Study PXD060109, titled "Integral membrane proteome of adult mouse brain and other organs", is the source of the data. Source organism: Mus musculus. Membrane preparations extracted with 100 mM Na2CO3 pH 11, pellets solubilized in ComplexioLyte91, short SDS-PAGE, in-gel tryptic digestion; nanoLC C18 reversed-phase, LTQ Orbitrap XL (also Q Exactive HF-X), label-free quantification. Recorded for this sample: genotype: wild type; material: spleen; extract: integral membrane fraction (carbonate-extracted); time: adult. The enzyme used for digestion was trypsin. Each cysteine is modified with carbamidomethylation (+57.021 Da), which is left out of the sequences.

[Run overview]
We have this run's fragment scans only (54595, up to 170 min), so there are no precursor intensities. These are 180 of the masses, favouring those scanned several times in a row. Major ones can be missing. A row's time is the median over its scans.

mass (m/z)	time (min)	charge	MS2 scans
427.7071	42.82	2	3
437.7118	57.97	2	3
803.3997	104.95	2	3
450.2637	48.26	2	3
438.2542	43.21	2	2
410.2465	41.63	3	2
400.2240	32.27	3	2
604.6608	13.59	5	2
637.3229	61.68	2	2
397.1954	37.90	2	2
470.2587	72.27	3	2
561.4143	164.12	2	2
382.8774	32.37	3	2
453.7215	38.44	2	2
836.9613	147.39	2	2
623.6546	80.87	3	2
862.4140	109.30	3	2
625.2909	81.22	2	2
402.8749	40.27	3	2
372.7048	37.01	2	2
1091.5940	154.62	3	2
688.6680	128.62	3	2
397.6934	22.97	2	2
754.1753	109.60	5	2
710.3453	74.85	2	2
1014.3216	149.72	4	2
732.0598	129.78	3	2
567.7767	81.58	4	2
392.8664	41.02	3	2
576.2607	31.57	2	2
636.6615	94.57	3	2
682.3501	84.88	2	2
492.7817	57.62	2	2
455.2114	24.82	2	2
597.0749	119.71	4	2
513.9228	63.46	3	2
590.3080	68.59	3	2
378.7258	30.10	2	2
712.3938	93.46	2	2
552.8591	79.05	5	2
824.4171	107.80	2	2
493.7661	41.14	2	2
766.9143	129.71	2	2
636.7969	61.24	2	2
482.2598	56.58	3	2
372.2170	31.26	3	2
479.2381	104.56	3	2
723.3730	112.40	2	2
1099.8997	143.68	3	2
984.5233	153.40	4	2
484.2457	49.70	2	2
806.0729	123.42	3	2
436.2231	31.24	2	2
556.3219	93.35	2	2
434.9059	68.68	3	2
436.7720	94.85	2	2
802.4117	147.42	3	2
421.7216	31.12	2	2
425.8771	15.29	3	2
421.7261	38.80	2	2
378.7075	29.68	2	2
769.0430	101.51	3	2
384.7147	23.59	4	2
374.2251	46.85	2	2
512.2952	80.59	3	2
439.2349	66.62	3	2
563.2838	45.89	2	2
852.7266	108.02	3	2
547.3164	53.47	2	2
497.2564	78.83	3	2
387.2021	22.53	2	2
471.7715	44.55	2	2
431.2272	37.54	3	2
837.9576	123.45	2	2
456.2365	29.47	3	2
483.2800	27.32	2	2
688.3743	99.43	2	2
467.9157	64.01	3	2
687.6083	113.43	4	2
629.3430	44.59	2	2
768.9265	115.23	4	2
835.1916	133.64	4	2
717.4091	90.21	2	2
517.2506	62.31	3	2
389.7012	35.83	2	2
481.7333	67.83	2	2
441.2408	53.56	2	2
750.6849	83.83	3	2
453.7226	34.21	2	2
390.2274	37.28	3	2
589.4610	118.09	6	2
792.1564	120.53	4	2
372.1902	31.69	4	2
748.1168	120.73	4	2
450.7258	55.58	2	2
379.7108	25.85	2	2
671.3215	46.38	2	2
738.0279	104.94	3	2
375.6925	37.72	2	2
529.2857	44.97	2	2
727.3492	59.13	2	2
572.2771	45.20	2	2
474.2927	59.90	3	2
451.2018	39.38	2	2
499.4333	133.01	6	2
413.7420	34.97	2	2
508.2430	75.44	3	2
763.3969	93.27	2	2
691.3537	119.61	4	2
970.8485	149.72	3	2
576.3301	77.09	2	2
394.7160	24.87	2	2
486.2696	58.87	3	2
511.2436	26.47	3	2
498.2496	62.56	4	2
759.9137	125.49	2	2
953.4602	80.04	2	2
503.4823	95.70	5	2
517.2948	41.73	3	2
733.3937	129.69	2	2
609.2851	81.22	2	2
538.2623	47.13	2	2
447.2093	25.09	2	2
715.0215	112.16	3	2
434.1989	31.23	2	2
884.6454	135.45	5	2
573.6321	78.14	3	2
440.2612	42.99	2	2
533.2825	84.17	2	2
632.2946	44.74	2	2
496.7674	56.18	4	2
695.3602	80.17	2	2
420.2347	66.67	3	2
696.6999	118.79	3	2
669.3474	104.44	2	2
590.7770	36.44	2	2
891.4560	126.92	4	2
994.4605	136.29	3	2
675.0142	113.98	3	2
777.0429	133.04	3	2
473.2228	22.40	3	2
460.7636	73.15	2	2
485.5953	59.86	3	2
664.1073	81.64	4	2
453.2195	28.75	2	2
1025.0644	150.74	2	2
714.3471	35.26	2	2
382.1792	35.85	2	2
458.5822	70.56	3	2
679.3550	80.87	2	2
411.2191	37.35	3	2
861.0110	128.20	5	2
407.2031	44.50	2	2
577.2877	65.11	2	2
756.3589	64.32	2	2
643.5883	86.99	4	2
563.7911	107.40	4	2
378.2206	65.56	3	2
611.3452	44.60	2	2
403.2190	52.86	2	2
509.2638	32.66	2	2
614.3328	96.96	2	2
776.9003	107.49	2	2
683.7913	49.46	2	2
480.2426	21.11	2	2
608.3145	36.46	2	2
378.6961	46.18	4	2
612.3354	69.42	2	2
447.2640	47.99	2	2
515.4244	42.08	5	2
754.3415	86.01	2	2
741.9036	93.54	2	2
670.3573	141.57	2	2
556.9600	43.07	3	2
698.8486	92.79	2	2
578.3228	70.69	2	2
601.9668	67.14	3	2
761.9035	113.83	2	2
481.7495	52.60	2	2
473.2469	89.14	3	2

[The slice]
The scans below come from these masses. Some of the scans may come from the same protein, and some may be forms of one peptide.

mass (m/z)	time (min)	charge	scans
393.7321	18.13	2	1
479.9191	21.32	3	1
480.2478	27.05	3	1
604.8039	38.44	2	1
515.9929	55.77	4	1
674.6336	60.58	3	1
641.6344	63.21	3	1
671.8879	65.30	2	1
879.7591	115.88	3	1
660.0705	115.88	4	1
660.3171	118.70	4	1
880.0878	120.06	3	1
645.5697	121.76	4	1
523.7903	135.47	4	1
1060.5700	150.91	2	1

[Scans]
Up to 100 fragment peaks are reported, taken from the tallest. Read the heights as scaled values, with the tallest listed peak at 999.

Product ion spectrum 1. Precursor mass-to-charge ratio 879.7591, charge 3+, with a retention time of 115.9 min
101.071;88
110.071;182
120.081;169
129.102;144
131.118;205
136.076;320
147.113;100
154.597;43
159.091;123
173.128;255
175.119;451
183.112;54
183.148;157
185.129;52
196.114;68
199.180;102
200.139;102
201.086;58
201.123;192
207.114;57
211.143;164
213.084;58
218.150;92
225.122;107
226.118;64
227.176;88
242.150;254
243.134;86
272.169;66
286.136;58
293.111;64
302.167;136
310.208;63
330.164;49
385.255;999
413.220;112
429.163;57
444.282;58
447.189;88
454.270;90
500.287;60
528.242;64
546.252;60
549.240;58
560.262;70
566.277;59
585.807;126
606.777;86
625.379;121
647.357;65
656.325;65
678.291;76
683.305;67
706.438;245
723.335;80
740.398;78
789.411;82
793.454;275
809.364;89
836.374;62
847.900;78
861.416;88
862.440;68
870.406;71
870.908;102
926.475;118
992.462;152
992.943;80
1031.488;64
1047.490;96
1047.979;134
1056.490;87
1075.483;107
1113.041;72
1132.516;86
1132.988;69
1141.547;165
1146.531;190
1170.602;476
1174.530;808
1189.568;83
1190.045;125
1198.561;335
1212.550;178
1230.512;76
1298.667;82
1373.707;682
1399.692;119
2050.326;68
Top candidate: LQNGLQDCATHTQPFWDVLTHR (99%)
Protein: H2-M beta 2 (H2-DMb2, Q31099)
Assigned peaks: 1170.602 y9 | 175.119 y1 | 1198.561 y20++ | 242.150 b2 | 110.071 immonium H | 120.081 immonium F | 1141.547 y19++ | 992.462 y16++ | 1047.979 b18-NH3++ | 585.807 y9++ | 1190.045 y20-NH3++ | 159.091 immonium W | 625.379 y5 | 1399.692 y11 | 926.475 y7 | 413.220 b4 | 225.122 b2-NH3 | 1047.490 b18-H2O++ | 101.071 immonium Q | 1056.490 b18++ | 1132.516 y19-H2O++ | 1189.568 y20-H2O++ | 1298.667 y10 | 740.398 y6 | 1113.041 b19++ | 207.114 y3++

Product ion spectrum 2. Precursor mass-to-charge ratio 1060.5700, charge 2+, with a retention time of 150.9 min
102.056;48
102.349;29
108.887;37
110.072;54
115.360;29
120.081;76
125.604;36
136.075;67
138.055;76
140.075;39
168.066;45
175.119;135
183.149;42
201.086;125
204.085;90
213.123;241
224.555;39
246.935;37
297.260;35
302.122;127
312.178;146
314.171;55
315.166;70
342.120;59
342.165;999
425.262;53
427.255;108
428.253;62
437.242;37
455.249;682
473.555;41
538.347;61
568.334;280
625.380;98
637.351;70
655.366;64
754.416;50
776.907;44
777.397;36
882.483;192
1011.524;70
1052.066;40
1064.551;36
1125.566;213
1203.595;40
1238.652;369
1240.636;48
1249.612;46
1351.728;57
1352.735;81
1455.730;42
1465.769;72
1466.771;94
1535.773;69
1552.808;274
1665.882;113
Top candidate: (+27.99)-LAEIISNILNEQESLIHR (90%)
Protein: H2-M beta 2 (H2-DMb2, Q31099)
Assigned peaks: 342.165 b3 | 455.249 b4 | 1238.652 b11 | 568.334 b5 | 1552.808 y13 | 213.123 b2 | 1125.566 y9 | 882.483 b8 | 312.178 y2 | 175.119 y1 | 201.086 internal AE | 1665.882 y14 | 427.255 a4 | 625.380 y5 | 1466.771 y12 iso1 | 1352.735 y11 iso1 | 1465.769 y12 | 637.351 b6-H2O | 315.166 internal ISN | 1011.524 y8 | 1535.773 y13-NH3 | 655.366 b6 | 428.253 internal IISN | 538.347 y4 | 1351.728 y11 | 314.171 a3 | 110.072 immonium H | 425.262 y3 | 754.416 y6 | 102.056 immonium E | 776.907 y13++ | 1052.066 parent-NH3++ | 437.242 b4-H2O

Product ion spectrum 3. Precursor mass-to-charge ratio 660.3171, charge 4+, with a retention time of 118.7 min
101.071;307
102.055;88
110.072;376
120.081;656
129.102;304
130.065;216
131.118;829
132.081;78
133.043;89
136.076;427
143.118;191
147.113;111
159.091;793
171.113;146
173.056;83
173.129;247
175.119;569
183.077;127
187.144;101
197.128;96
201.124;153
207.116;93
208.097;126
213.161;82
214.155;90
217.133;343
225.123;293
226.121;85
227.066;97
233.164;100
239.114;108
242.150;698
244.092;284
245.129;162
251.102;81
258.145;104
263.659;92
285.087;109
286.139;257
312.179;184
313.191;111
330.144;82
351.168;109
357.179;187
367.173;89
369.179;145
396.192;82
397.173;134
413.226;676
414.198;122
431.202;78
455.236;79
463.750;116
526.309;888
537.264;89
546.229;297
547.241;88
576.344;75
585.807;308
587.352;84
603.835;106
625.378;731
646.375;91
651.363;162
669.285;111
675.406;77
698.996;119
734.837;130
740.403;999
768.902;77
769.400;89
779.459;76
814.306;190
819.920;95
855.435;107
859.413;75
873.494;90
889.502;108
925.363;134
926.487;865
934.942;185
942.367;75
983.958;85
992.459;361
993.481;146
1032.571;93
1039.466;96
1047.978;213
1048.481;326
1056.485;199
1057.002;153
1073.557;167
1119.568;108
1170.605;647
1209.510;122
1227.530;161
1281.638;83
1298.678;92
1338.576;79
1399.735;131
Against scan 1, this peptide measures about 0.98 Da heavier. The peaks in common include scan 1's y3++, y5, y6, y7, y9, y9++, y10 and y16++. Moved by the same mass: scan 1's b4 to 414.198.
Top candidate: LQN(+0.98)GLQDCATHTQPFWDVLTHR (98%)
Protein: H2-M beta 2 (H2-DMb2, Q31099)
Assigned peaks: 740.403 y6 | 526.309 y4 | 926.487 y7 | 159.091 immonium W | 625.378 y5 | 242.150 b2 | 413.226 y3 | 120.081 immonium F | 1170.605 y9 | 175.119 y1 | 110.072 immonium H | 992.459 y16++ | 217.133 internal PF-CO | 1048.481 b18-H2O++ iso1 | 585.807 y9++ | 101.071 immonium Q | 225.123 b2-NH3 | 244.092 internal QN(+0.98) | 286.139 internal N(+0.98)GL | 1047.978 b18-H2O++ | 1056.485 y17++ | 143.118 internal GL-CO | 357.179 b3 | 934.942 y15++ | 312.179 y2 | 1073.557 y8 | 245.129 internal PF | 171.113 internal GL | 397.173 b4-NH3 | 1399.735 y11 | 734.837 b13++ | 414.198 b4 | 463.750 y7++ | 313.191 y5++ | 239.114 internal TH | 207.116 y3++ | 263.659 y4++ | 1298.678 y10 | 214.155 a2 | 367.173 internal HTQ | 133.043 immonium C(cam) | 769.400 y12++ iso1 | 226.121 internal QP | 983.958 y16-NH3++ | 1281.638 y10-NH3 | 173.056 internal N(+0.98)G | 213.161 internal VL | 396.192 b4-H2O | 455.236 y7-NH3++ | 768.902 y12++

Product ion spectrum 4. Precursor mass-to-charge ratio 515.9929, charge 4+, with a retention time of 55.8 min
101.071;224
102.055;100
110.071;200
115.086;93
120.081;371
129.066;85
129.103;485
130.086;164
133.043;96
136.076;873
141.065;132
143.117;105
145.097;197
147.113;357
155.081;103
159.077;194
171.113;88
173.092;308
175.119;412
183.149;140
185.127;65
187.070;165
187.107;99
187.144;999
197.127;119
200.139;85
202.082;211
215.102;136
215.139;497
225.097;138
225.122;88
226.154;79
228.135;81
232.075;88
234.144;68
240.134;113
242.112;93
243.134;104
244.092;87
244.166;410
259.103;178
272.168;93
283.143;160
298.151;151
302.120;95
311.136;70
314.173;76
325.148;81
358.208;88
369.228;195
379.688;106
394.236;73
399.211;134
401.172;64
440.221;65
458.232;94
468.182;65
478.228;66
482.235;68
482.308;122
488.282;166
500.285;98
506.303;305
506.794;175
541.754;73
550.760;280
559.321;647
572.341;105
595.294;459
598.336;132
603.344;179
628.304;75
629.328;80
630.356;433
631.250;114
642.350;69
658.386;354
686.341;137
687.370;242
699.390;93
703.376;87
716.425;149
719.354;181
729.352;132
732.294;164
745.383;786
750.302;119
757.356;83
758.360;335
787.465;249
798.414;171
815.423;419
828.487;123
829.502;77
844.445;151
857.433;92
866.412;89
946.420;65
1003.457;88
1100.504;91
Top candidate: SHSSSYTPLPGSTYPEGRH isolated at M+1 (90%)
Protein: H2-M beta 2 (H2-DMb2, Q31099)
Assigned peaks: 136.076 immonium Y | 595.294 y5 | 758.360 y6 | 550.760 y10++ | 110.071 immonium H | 732.294 b7-H2O | 298.151 y5++ | 225.097 b2 | 750.302 b7 | 631.250 b6-H2O | 379.688 y6++ | 102.055 immonium E | 1100.504 y10 | 866.412 y16-NH3++ | 1003.457 y9 | 541.754 y10-H2O++ | 468.182 b5-H2O

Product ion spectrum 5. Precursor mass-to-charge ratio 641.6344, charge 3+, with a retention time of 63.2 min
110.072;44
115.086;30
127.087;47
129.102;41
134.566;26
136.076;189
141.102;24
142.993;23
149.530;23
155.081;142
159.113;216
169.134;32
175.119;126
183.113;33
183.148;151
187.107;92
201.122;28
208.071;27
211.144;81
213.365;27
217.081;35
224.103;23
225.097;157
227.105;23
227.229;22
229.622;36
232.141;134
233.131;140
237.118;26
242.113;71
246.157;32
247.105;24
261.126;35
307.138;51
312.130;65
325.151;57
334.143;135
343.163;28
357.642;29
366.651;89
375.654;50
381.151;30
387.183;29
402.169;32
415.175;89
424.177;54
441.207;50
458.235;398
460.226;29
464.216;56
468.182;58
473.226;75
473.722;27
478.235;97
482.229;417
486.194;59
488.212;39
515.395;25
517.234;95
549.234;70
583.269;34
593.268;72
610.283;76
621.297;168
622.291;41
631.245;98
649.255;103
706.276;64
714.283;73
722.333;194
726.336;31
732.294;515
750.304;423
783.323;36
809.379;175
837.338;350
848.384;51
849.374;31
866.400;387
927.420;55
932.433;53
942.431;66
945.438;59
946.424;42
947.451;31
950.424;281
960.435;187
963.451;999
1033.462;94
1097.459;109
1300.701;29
Top candidate: SHSSSYTPLPGSTYPEGR (99%)
Protein: H2-M beta 2 (H2-DMb2, Q31099)
Assigned peaks: 963.451 y9 | 732.294 b7-H2O | 750.304 b7 | 482.229 y9++ | 458.235 y4 | 866.400 y8 | 136.076 immonium Y | 960.435 b9 | 809.379 y7 | 621.297 y5 | 225.097 b2 | 183.148 internal PL-CO | 155.081 internal PG | 232.141 y2 | 175.119 y1 | 649.255 b6 | 631.245 b6-H2O | 415.175 b8-H2O++ | 366.651 b7-H2O++ | 211.144 internal PL | 473.226 y9-H2O++ | 242.113 internal PGS | 942.431 b9-H2O | 312.130 b3 | 945.438 y9-H2O | 486.194 b5 | 468.182 b5-H2O | 424.177 b8++ | 848.384 y8-H2O | 375.654 b7++ | 441.207 y4-NH3 | 127.087 internal PG-CO | 110.072 immonium H | 946.424 y9-NH3 | 229.622 y4++ | 849.374 y8-NH3 | 381.151 b4-H2O | 343.163 internal PGST | 473.722 y9-NH3++ | 224.103 internal PGS-H2O
Another precursor seems to contribute: SVM(+15.99)IDEDMTAR/2 at m/z 642.28, with 187.107 b2 | 246.157 y2 | 334.143 b3 | 593.268 y5 | 837.338 y7 | 950.424 y8 | 1097.459 y9

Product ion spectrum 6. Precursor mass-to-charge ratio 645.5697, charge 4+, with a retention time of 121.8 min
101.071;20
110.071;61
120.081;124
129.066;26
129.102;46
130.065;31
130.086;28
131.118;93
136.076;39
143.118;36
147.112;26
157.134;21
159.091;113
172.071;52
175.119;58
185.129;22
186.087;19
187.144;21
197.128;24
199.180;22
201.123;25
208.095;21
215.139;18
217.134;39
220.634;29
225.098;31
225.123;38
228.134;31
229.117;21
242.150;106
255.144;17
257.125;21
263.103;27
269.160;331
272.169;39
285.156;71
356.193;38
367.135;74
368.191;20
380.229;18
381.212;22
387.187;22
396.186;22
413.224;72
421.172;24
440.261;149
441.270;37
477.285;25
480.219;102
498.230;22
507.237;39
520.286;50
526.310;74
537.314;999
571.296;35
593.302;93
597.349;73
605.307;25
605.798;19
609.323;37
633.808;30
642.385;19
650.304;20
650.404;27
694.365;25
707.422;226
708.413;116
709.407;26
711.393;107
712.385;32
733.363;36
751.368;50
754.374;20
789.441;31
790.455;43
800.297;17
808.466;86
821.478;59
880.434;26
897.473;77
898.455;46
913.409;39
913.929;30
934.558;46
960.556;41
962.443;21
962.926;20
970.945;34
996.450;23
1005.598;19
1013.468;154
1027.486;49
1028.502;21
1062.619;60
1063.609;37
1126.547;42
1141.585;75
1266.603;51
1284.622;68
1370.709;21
Top candidate: LQNGLLDCASHTQPFWNALTHR (99%)
Protein: a variant or close relative of H2-M beta 2 (H2-DMb2, Q31099)
Assigned peaks: 120.081 immonium F | 159.091 immonium W | 711.393 y6 | 242.150 b2 | 897.473 y7 | 1141.585 y9 | 526.310 y4 | 597.349 y5 | 413.224 y3 | 285.156 internal NGL | 110.071 immonium H | 175.119 y1 | 1027.486 b18++ | 225.123 b2-NH3 | 356.193 b3 | 571.296 y9++ | 970.945 y16++ | 880.434 y7-NH3 | 694.365 y6-NH3 | 396.186 b4-NH3 | 1370.709 y11 | 962.443 y16-NH3++ | 754.374 y12++ | 101.071 immonium Q | 255.144 y4-NH3++
Another precursor seems to contribute: DNHLLGTFDLTGIPPAPR/3 at m/z 645.34, with 272.169 y2 | 367.135 b3 | 440.261 y4 | 480.219 b4 | 537.314 y5 | 593.302 b5 | 707.422 y7 | 808.466 y8 | 1013.468 b9 | 1126.547 b10 | 1284.622 b12

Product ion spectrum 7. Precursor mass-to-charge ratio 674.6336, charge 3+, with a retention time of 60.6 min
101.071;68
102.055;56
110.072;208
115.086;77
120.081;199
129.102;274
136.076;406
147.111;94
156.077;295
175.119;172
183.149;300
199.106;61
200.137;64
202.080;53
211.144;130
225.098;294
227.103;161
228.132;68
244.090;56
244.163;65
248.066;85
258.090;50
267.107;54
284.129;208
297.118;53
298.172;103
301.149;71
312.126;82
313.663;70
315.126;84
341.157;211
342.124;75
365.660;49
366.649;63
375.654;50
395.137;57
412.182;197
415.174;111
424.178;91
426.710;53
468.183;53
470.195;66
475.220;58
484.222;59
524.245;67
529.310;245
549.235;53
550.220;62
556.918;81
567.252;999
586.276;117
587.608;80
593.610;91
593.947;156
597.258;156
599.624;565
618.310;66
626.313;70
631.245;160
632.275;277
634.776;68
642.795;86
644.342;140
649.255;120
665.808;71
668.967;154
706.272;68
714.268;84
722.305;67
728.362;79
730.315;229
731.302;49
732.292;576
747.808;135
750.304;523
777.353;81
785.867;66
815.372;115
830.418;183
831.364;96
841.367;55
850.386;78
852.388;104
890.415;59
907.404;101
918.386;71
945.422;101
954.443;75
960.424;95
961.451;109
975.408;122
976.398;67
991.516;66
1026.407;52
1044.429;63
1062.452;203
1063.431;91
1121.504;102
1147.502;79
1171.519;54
Top candidate: SHSSSYTPLSGSTYPEGQH (99%)
Protein: a variant or close relative of H2-M beta 2 (H2-DMb2, Q31099)
Assigned peaks: 567.252 y5 | 732.292 b7-H2O | 750.304 b7 | 136.076 immonium Y | 183.149 internal PL-CO | 156.077 y1 | 225.098 b2 | 730.315 y6 | 341.157 y3 | 110.072 immonium H | 284.129 y5++ | 1062.452 y10 | 412.182 internal PEGQ | 227.103 internal PE | 631.245 b6-H2O | 668.967 parent-NH3+++ | 211.144 internal PL | 975.408 y9 | 649.255 b6 | 415.174 b8-H2O++ | 298.172 internal PLS | 831.364 y7 | 960.424 b9 | 424.178 b8++ | 312.126 b3 | 918.386 y8 | 101.071 immonium Q | 524.245 b10++ | 722.305 a7 | 470.195 y4 | 366.649 b7-H2O++ | 1044.429 y10-H2O | 550.220 y5-NH3 | 199.106 internal TP | 102.055 immonium E | 841.367 b16++ | 267.107 y2-NH3 | 468.183 b5-H2O | 549.235 y5-H2O | 375.654 b7++ | 365.660 y6++

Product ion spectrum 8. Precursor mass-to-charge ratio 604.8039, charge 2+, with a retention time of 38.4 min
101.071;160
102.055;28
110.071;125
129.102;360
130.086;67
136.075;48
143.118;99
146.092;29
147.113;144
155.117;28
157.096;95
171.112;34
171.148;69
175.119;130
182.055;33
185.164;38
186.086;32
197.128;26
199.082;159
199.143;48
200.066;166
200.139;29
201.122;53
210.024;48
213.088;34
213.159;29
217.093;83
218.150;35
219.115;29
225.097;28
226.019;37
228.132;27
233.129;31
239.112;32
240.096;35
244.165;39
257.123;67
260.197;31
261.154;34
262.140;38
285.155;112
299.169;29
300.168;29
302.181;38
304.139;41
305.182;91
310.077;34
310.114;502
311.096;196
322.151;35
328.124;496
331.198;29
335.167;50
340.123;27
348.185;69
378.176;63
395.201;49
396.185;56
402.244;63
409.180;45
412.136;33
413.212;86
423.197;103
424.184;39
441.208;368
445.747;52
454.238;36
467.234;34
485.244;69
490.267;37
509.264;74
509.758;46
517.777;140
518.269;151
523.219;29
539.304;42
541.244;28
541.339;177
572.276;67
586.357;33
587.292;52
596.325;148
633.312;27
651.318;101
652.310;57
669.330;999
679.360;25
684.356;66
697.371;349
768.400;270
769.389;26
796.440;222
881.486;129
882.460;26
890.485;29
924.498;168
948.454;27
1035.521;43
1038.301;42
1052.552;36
Top candidate: (+27.99)-NGQLVPSHSNK (80%)
Protein: H2-M beta 2 (H2-DMb2, Q31099), if the peptide is right
Assigned peaks: 669.330 y6 | 310.114 b3-H2O | 328.124 b3 | 441.208 b4 | 129.102 y1-H2O | 768.400 y7 | 311.096 b3-NH3 | 200.066 b2 | 101.071 immonium Q | 147.113 y1 | 881.486 y8 | 110.071 immonium H | 423.197 b4-H2O | 651.318 y6-H2O | 413.212 a4 | 348.185 y3 | 485.244 y4 | 130.086 y1-NH3 | 572.276 y5 | 652.310 y6-NH3 | 335.167 y6++ | 409.180 internal PSHS | 304.139 internal PSH-H2O | 424.184 b4-NH3 | 185.164 internal LV-CO | 322.151 internal PSH | 261.154 y2 | 467.234 y4-H2O | 182.055 b2-H2O | 186.086 internal GQ | 213.159 internal LV | 299.169 internal GQL | 225.097 internal SH | 948.454 b9 | 197.128 internal VP

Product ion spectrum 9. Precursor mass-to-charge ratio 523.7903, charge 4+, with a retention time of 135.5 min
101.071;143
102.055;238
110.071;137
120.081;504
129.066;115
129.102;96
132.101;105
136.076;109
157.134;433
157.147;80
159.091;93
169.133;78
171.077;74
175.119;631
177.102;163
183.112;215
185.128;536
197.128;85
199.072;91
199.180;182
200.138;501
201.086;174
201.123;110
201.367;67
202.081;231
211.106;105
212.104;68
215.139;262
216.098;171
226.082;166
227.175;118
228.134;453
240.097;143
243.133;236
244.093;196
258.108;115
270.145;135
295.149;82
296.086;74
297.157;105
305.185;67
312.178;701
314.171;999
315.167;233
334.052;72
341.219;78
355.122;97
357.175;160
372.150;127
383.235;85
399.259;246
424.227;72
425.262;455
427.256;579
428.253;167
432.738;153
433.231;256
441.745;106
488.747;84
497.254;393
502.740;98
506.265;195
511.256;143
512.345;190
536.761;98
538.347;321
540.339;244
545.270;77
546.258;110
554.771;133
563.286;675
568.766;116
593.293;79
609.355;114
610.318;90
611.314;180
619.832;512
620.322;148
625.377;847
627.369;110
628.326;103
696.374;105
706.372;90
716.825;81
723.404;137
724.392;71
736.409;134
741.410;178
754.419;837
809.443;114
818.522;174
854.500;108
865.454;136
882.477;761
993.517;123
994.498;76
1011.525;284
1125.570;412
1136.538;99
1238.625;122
Compared with scan 2, this peptide measures about 27.99 Da lighter. The peaks in common include that scan's y1, y2, y3, y4, y5, y6, y8 and y9. Moved by the same mass: that scan's b2 to 185.128, b3 to 314.171, b4 to 427.256, b5 to 540.339, b6 to 627.369.
Top candidate: LAEIISNILNEQESLIHR (99%)
Protein: H2-M beta 2 (H2-DMb2, Q31099)
Assigned peaks: 314.171 b3 | 625.377 y5 | 754.419 y6 | 882.477 y7 | 312.178 y2 | 563.286 y9++ | 175.119 y1 | 427.256 b4 | 185.128 b2 | 619.832 y10++ | 200.138 internal NI-CO | 425.262 y3 | 228.134 internal NI | 157.134 a2 | 1125.570 y9 | 497.254 y8-H2O++ | 538.347 y4 | 1011.525 y8 | 215.139 internal EI-CO | 433.231 y7-NH3++ | 399.259 a4 | 540.339 b5 | 102.055 immonium E | 243.133 internal EI | 315.167 internal ISN | 202.081 internal SN | 183.112 internal IS-H2O | 244.093 internal NE | 506.265 y8++ | 512.345 a5 | 199.180 internal II-CO | 611.314 y10-NH3++ | 741.410 b7 | 201.086 internal AE | 216.098 internal NE-CO | 428.253 internal IISN | 226.082 internal NE-H2O | 357.175 internal LNE | 432.738 y7-H2O++ | 240.097 internal EQ-H2O | 101.071 immonium Q | 110.071 immonium H | 723.404 b7-H2O | 865.454 y7-NH3 | 736.409 y6-H2O | 554.771 y9-NH3++ | 372.150 internal NEQ | 993.517 y8-H2O | 227.175 internal II | 258.108 internal EQ | 609.355 b6-H2O | 201.123 internal IS | 627.369 b6 | 854.500 b8 | 441.745 y7++ | 297.157 internal ISN-H2O | 295.149 y2-NH3 | 341.219 internal NIL | 994.498 y8-NH3 | 724.392 b7-NH3

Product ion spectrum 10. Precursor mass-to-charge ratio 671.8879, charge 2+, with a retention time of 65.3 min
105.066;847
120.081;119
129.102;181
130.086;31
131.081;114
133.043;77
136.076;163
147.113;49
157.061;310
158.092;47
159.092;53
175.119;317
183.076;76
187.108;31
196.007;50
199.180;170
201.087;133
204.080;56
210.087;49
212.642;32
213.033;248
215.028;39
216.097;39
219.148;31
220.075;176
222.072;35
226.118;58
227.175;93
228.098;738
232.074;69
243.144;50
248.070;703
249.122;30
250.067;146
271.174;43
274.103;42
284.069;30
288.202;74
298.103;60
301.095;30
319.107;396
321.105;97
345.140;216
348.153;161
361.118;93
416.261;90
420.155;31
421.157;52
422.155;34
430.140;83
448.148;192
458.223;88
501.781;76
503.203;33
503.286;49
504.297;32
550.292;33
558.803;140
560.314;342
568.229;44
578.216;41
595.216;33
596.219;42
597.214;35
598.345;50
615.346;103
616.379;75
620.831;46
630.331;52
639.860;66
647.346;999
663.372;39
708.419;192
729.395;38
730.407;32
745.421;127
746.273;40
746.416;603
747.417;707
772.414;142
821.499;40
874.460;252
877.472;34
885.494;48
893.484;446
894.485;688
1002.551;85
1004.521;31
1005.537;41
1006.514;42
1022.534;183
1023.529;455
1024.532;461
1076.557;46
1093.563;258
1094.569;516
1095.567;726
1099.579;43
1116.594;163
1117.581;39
Top candidate: ILNKEESLLQR (85%)
Protein: a variant or close relative of H2-M beta 2 (H2-DMb2, Q31099)
Assigned peaks: 175.119 y1 | 874.460 y7 | 199.180 a2 | 1116.594 y9 | 558.803 y9++ | 745.421 y6 | 615.346 y10++ | 227.175 b2 | 416.261 y3 | 1002.551 y8 | 501.781 y8++ | 616.379 y5 | 158.092 y1-NH3 | 1099.579 y9-NH3 | 663.372 parent-NH3++ | 550.292 y9-NH3++
Another precursor seems to contribute: SCAEFVSGSQLR/2 at m/z 670.82, with 248.070 b2 | 288.202 y2 | 319.107 b3 | 448.148 b4 | 560.314 y5 | 595.216 b5 | 647.346 y6 | 746.416 y7 | 893.484 y8 | 1093.563 y10

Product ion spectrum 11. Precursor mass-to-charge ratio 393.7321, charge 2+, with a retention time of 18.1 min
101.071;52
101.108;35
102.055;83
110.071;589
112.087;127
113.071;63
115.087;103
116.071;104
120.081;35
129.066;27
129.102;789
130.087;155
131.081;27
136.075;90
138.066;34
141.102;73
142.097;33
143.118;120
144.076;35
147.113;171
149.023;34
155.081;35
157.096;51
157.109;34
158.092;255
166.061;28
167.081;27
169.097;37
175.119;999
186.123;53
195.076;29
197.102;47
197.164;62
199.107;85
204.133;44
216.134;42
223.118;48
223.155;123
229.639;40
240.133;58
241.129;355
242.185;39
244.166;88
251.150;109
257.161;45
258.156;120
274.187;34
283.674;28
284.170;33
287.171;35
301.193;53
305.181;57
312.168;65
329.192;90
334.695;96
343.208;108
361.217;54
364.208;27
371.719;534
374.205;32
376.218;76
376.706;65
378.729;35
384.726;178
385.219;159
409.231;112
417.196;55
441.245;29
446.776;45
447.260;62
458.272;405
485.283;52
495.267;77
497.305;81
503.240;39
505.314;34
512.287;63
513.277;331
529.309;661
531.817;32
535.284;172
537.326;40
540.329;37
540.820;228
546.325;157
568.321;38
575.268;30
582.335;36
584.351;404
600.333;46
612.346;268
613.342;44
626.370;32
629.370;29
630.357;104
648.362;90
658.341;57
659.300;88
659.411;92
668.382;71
Top candidate: TRAPSVR (99%)
Protein: H2-M beta 2 (H2-DMb2, Q31099)
Assigned peaks: 175.119 y1 | 529.309 y5 | 458.272 y4 | 584.351 a6 | 241.129 b2-NH3 | 513.277 b5 | 612.346 b6 | 158.092 y1-NH3 | 384.726 parent-H2O++ | 385.219 parent-NH3++ | 112.087 immonium R-NH3 | 258.156 b2 | 343.208 y6++ | 334.695 y6-NH3++ | 329.192 b3 | 495.267 b5-H2O | 668.382 y6-NH3 | 312.168 b3-NH3 | 512.287 y5-NH3 | 361.217 y3 | 485.283 a5 | 257.161 y2-NH3 | 229.639 y4++ | 157.109 y1-H2O | 274.187 y2 | 441.245 y4-NH3

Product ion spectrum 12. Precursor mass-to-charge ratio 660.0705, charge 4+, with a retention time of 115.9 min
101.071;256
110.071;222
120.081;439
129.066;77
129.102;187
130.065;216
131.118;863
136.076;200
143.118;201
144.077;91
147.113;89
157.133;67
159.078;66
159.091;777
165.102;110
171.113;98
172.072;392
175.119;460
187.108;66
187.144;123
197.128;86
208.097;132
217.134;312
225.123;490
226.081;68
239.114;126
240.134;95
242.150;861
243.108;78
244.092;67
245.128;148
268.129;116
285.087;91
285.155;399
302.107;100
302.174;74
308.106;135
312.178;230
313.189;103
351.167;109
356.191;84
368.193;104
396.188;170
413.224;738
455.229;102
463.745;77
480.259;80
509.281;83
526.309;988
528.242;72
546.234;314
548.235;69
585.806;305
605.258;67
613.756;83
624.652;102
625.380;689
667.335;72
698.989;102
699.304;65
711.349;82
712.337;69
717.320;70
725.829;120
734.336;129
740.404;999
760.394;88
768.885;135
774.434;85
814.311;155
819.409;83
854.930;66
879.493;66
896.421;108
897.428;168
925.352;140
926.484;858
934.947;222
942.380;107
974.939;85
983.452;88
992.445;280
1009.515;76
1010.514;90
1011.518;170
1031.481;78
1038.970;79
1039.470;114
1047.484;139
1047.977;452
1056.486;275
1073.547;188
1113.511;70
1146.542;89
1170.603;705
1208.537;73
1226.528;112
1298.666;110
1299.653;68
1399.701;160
The same neutral mass as scan 1, in a different charge state and at about the same time. The peaks in common include scan 1's y5, y6, y7, y9, y9++, y10, y11 and y16++.
Top candidate: LQNGLQDCATHTQPFWDVLTHR (99%)
Protein: H2-M beta 2 (H2-DMb2, Q31099)
Assigned peaks: 740.404 y6 | 526.309 y4 | 242.150 b2 | 926.484 y7 | 159.091 immonium W | 413.224 y3 | 1170.603 y9 | 625.380 y5 | 225.123 b2-NH3 | 175.119 y1 | 1047.977 b18-NH3++ | 120.081 immonium F | 285.155 internal NGL | 172.072 internal NG | 546.234 internal PFWD | 217.134 internal PF-CO | 585.806 y9++ | 992.445 y16++ | 1056.486 b18++ | 101.071 immonium Q | 312.178 y2 | 110.071 immonium H | 934.947 y15++ | 143.118 internal GL-CO | 1073.547 y8 | 396.188 b4-NH3 | 1399.701 y11 | 245.128 internal PF | 1047.484 b18-H2O++ | 768.885 y12++ | 734.336 b13++ | 239.114 internal TH | 725.829 b13-NH3++ | 1298.666 y10 | 313.189 y5++ | 455.229 y7-NH3++ | 171.113 internal GL | 144.077 internal NG-CO | 983.452 y16-H2O++ | 356.191 b3 | 819.409 y13++ | 243.108 internal QN | 463.745 y7++ | 244.092 internal QD | 854.930 y14++

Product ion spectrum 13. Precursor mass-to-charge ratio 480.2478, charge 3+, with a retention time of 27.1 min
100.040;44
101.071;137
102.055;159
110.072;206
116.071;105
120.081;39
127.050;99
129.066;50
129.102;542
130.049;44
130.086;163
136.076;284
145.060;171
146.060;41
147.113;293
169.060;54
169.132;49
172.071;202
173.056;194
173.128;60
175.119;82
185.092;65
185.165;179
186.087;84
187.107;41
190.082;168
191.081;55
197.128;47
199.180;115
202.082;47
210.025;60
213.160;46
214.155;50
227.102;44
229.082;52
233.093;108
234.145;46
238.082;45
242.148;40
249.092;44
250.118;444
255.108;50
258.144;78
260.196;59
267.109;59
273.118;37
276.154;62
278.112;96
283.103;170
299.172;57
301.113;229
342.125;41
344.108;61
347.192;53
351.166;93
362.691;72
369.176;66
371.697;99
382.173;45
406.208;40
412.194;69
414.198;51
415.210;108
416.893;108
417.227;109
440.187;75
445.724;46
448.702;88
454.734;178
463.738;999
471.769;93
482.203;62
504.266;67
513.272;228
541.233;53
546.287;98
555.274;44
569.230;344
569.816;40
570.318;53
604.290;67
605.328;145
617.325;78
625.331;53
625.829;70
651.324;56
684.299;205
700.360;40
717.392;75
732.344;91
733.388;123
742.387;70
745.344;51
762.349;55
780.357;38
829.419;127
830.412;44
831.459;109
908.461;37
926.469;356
Top candidate: N(+0.98)GQLVPSHSNKEK (98%)
Protein: H2-M beta 2 (H2-DMb2, Q31099)
Assigned peaks: 463.738 y8++ | 129.102 y1-H2O | 926.469 y8 | 147.113 y1 | 301.113 b3 | 513.272 b5 | 110.072 immonium H | 173.056 b2 | 454.734 y8-H2O++ | 145.060 a2 | 283.103 b3-H2O | 130.086 y1-NH3 | 102.055 immonium E | 605.328 y5 | 101.071 immonium Q | 829.419 y7 | 415.210 y7++ | 371.697 y6++ | 258.144 y2-H2O | 362.691 y6-H2O++ | 742.387 y6 | 625.829 y11-NH3++ iso1 | 504.266 y9-H2O++ | 276.154 y2 | 299.172 internal GQL | 651.324 internal PSHSNK | 625.331 y11-NH3++ | 570.318 y10++ iso1 | 414.198 b4 | 569.816 y10++ | 406.208 y7-H2O++ | 273.118 a3 | 908.461 y8-H2O

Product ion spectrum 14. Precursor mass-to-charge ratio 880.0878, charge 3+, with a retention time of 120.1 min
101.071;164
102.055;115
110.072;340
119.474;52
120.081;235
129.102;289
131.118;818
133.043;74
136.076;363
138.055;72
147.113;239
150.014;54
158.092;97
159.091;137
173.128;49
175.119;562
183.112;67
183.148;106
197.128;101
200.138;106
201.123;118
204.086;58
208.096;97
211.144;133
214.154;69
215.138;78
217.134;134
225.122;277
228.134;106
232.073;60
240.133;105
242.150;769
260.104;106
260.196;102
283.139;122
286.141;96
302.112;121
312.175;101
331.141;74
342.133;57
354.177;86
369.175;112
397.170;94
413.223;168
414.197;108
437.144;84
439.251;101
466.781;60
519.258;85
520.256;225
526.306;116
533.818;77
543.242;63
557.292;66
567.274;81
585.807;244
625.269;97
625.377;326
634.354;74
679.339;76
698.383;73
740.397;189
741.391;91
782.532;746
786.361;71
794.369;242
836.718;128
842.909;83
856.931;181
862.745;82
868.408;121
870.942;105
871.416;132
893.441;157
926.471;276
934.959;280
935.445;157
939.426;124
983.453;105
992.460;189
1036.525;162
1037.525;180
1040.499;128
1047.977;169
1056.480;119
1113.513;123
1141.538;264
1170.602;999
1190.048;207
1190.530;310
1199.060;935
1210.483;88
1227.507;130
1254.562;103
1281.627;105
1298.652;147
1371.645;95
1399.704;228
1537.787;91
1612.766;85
The same neutral mass as scan 3, in a different charge state. The peaks in common include that scan's y7, y9, y9++, y10, y11, y15++, y16++ and y17++.
Top candidate: LQN(+0.98)GLQDCATHTQPFWDVLTHR (98%)
Protein: H2-M beta 2 (H2-DMb2, Q31099)
Assigned peaks: 1170.602 y9 | 1199.060 y20++ | 242.150 b2 | 175.119 y1 | 110.072 immonium H | 625.377 y5 | 1190.530 y20-NH3++ | 934.959 y15++ | 225.122 b2-NH3 | 926.471 y7 | 1141.538 y19++ | 585.807 y9++ | 120.081 immonium F | 1399.704 y11 | 1190.048 y20-H2O++ | 992.460 y16++ | 740.397 y6 | 1047.977 b18-H2O++ | 413.223 y3 | 101.071 immonium Q | 1298.652 y10 | 159.091 immonium W | 1113.513 b19++ | 302.112 internal WD | 1056.480 y17++ | 526.306 y4 | 414.197 b4 | 983.453 y16-H2O++ | 1281.627 y10-NH3 | 1254.562 y21-NH3++ | 197.128 internal LT-H2O | 312.175 y2 | 158.092 y1-NH3 | 286.141 internal N(+0.98)GL | 397.170 b4-NH3 | 215.138 internal LT | 133.043 immonium C(cam) | 214.154 a2 | 232.073 internal CA

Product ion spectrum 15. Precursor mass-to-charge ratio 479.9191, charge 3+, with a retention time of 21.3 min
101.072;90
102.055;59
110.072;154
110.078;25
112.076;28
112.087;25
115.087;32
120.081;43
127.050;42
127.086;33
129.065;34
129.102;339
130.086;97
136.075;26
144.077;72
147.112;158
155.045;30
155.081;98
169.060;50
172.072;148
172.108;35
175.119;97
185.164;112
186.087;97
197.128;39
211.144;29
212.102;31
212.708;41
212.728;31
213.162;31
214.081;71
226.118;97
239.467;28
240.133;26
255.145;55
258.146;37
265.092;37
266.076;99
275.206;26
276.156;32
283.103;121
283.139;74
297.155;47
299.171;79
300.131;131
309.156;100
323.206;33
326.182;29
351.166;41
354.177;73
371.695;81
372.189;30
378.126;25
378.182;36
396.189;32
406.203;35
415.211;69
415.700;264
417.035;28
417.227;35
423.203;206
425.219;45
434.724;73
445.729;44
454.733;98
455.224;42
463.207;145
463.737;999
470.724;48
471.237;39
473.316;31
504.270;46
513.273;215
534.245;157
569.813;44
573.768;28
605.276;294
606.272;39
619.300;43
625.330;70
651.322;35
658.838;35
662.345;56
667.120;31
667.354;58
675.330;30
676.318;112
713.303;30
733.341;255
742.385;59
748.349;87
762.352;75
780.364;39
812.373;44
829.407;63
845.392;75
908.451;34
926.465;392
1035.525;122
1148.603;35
Relative to scan 13, the neutral mass is about 0.99 Da lighter. Recurring here: that scan's y2, y6, y6++, y7, y7++, y8, y8++ and y10++. Moved by the same mass: that scan's b2 to 172.072, b3 to 300.131.
Top candidate: NGQLVPSHSNKEK (99%)
Protein: H2-M beta 2 (H2-DMb2, Q31099)
Assigned peaks: 463.737 y8++ | 926.465 y8 | 129.102 y1-H2O | 513.273 y9++ | 147.112 y1 | 110.072 immonium H | 172.072 b2 | 300.131 b3 | 283.103 b3-NH3 | 454.733 y8-H2O++ | 130.086 y1-NH3 | 101.072 immonium Q | 371.695 y6++ | 299.171 internal GQL | 354.177 internal NKE-H2O | 144.077 a2 | 625.330 y11-NH3++ | 415.211 y7++ | 829.407 y7 | 742.385 y6 | 102.055 immonium E | 662.345 y12++ | 504.270 y9-H2O++ | 569.813 y10++ | 455.224 y8-NH3++ | 258.146 y2-H2O | 651.322 internal PSHSNK | 406.203 y7-H2O++ | 908.451 y8-H2O | 396.189 b4-NH3 | 276.156 y2 | 155.045 b2-NH3 | 372.189 internal NKE

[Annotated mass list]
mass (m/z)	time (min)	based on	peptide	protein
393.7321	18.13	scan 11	TRAPSVR	H2-DMb2
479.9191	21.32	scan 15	NGQLVPSHSNKEK	H2-DMb2
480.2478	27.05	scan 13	N(+0.98)GQLVPSHSNKEK	H2-DMb2
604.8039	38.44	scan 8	(+27.99)-NGQLVPSHSNK (uncertain)	H2-DMb2, if the peptide is right
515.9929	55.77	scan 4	SHSSSYTPLPGSTYPEGRH isolated at M+1	H2-DMb2
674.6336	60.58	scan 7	SHSSSYTPLSGSTYPEGQH	a variant or close relative of H2-DMb2
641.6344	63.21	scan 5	SHSSSYTPLPGSTYPEGR	H2-DMb2
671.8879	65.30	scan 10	ILNKEESLLQR	a variant or close relative of H2-DMb2
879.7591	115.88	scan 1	LQNGLQDCATHTQPFWDVLTHR	H2-DMb2
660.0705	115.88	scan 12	LQNGLQDCATHTQPFWDVLTHR	H2-DMb2
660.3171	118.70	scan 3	LQN(+0.98)GLQDCATHTQPFWDVLTHR	H2-DMb2
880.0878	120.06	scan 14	LQN(+0.98)GLQDCATHTQPFWDVLTHR	H2-DMb2
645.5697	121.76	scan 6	LQNGLLDCASHTQPFWNALTHR	a variant or close relative of H2-DMb2
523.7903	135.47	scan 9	LAEIISNILNEQESLIHR	H2-DMb2
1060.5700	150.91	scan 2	(+27.99)-LAEIISNILNEQESLIHR	H2-DMb2

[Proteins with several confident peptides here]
- Scans 1, 2, 3, 4, 5, 6, 7, 9, 10, 11, 12, 13, 14 and 15: 9 peptides of H2-M beta 2 (H2-DMb2, Q31099) or of its close relatives. Scan 8 may belong here too.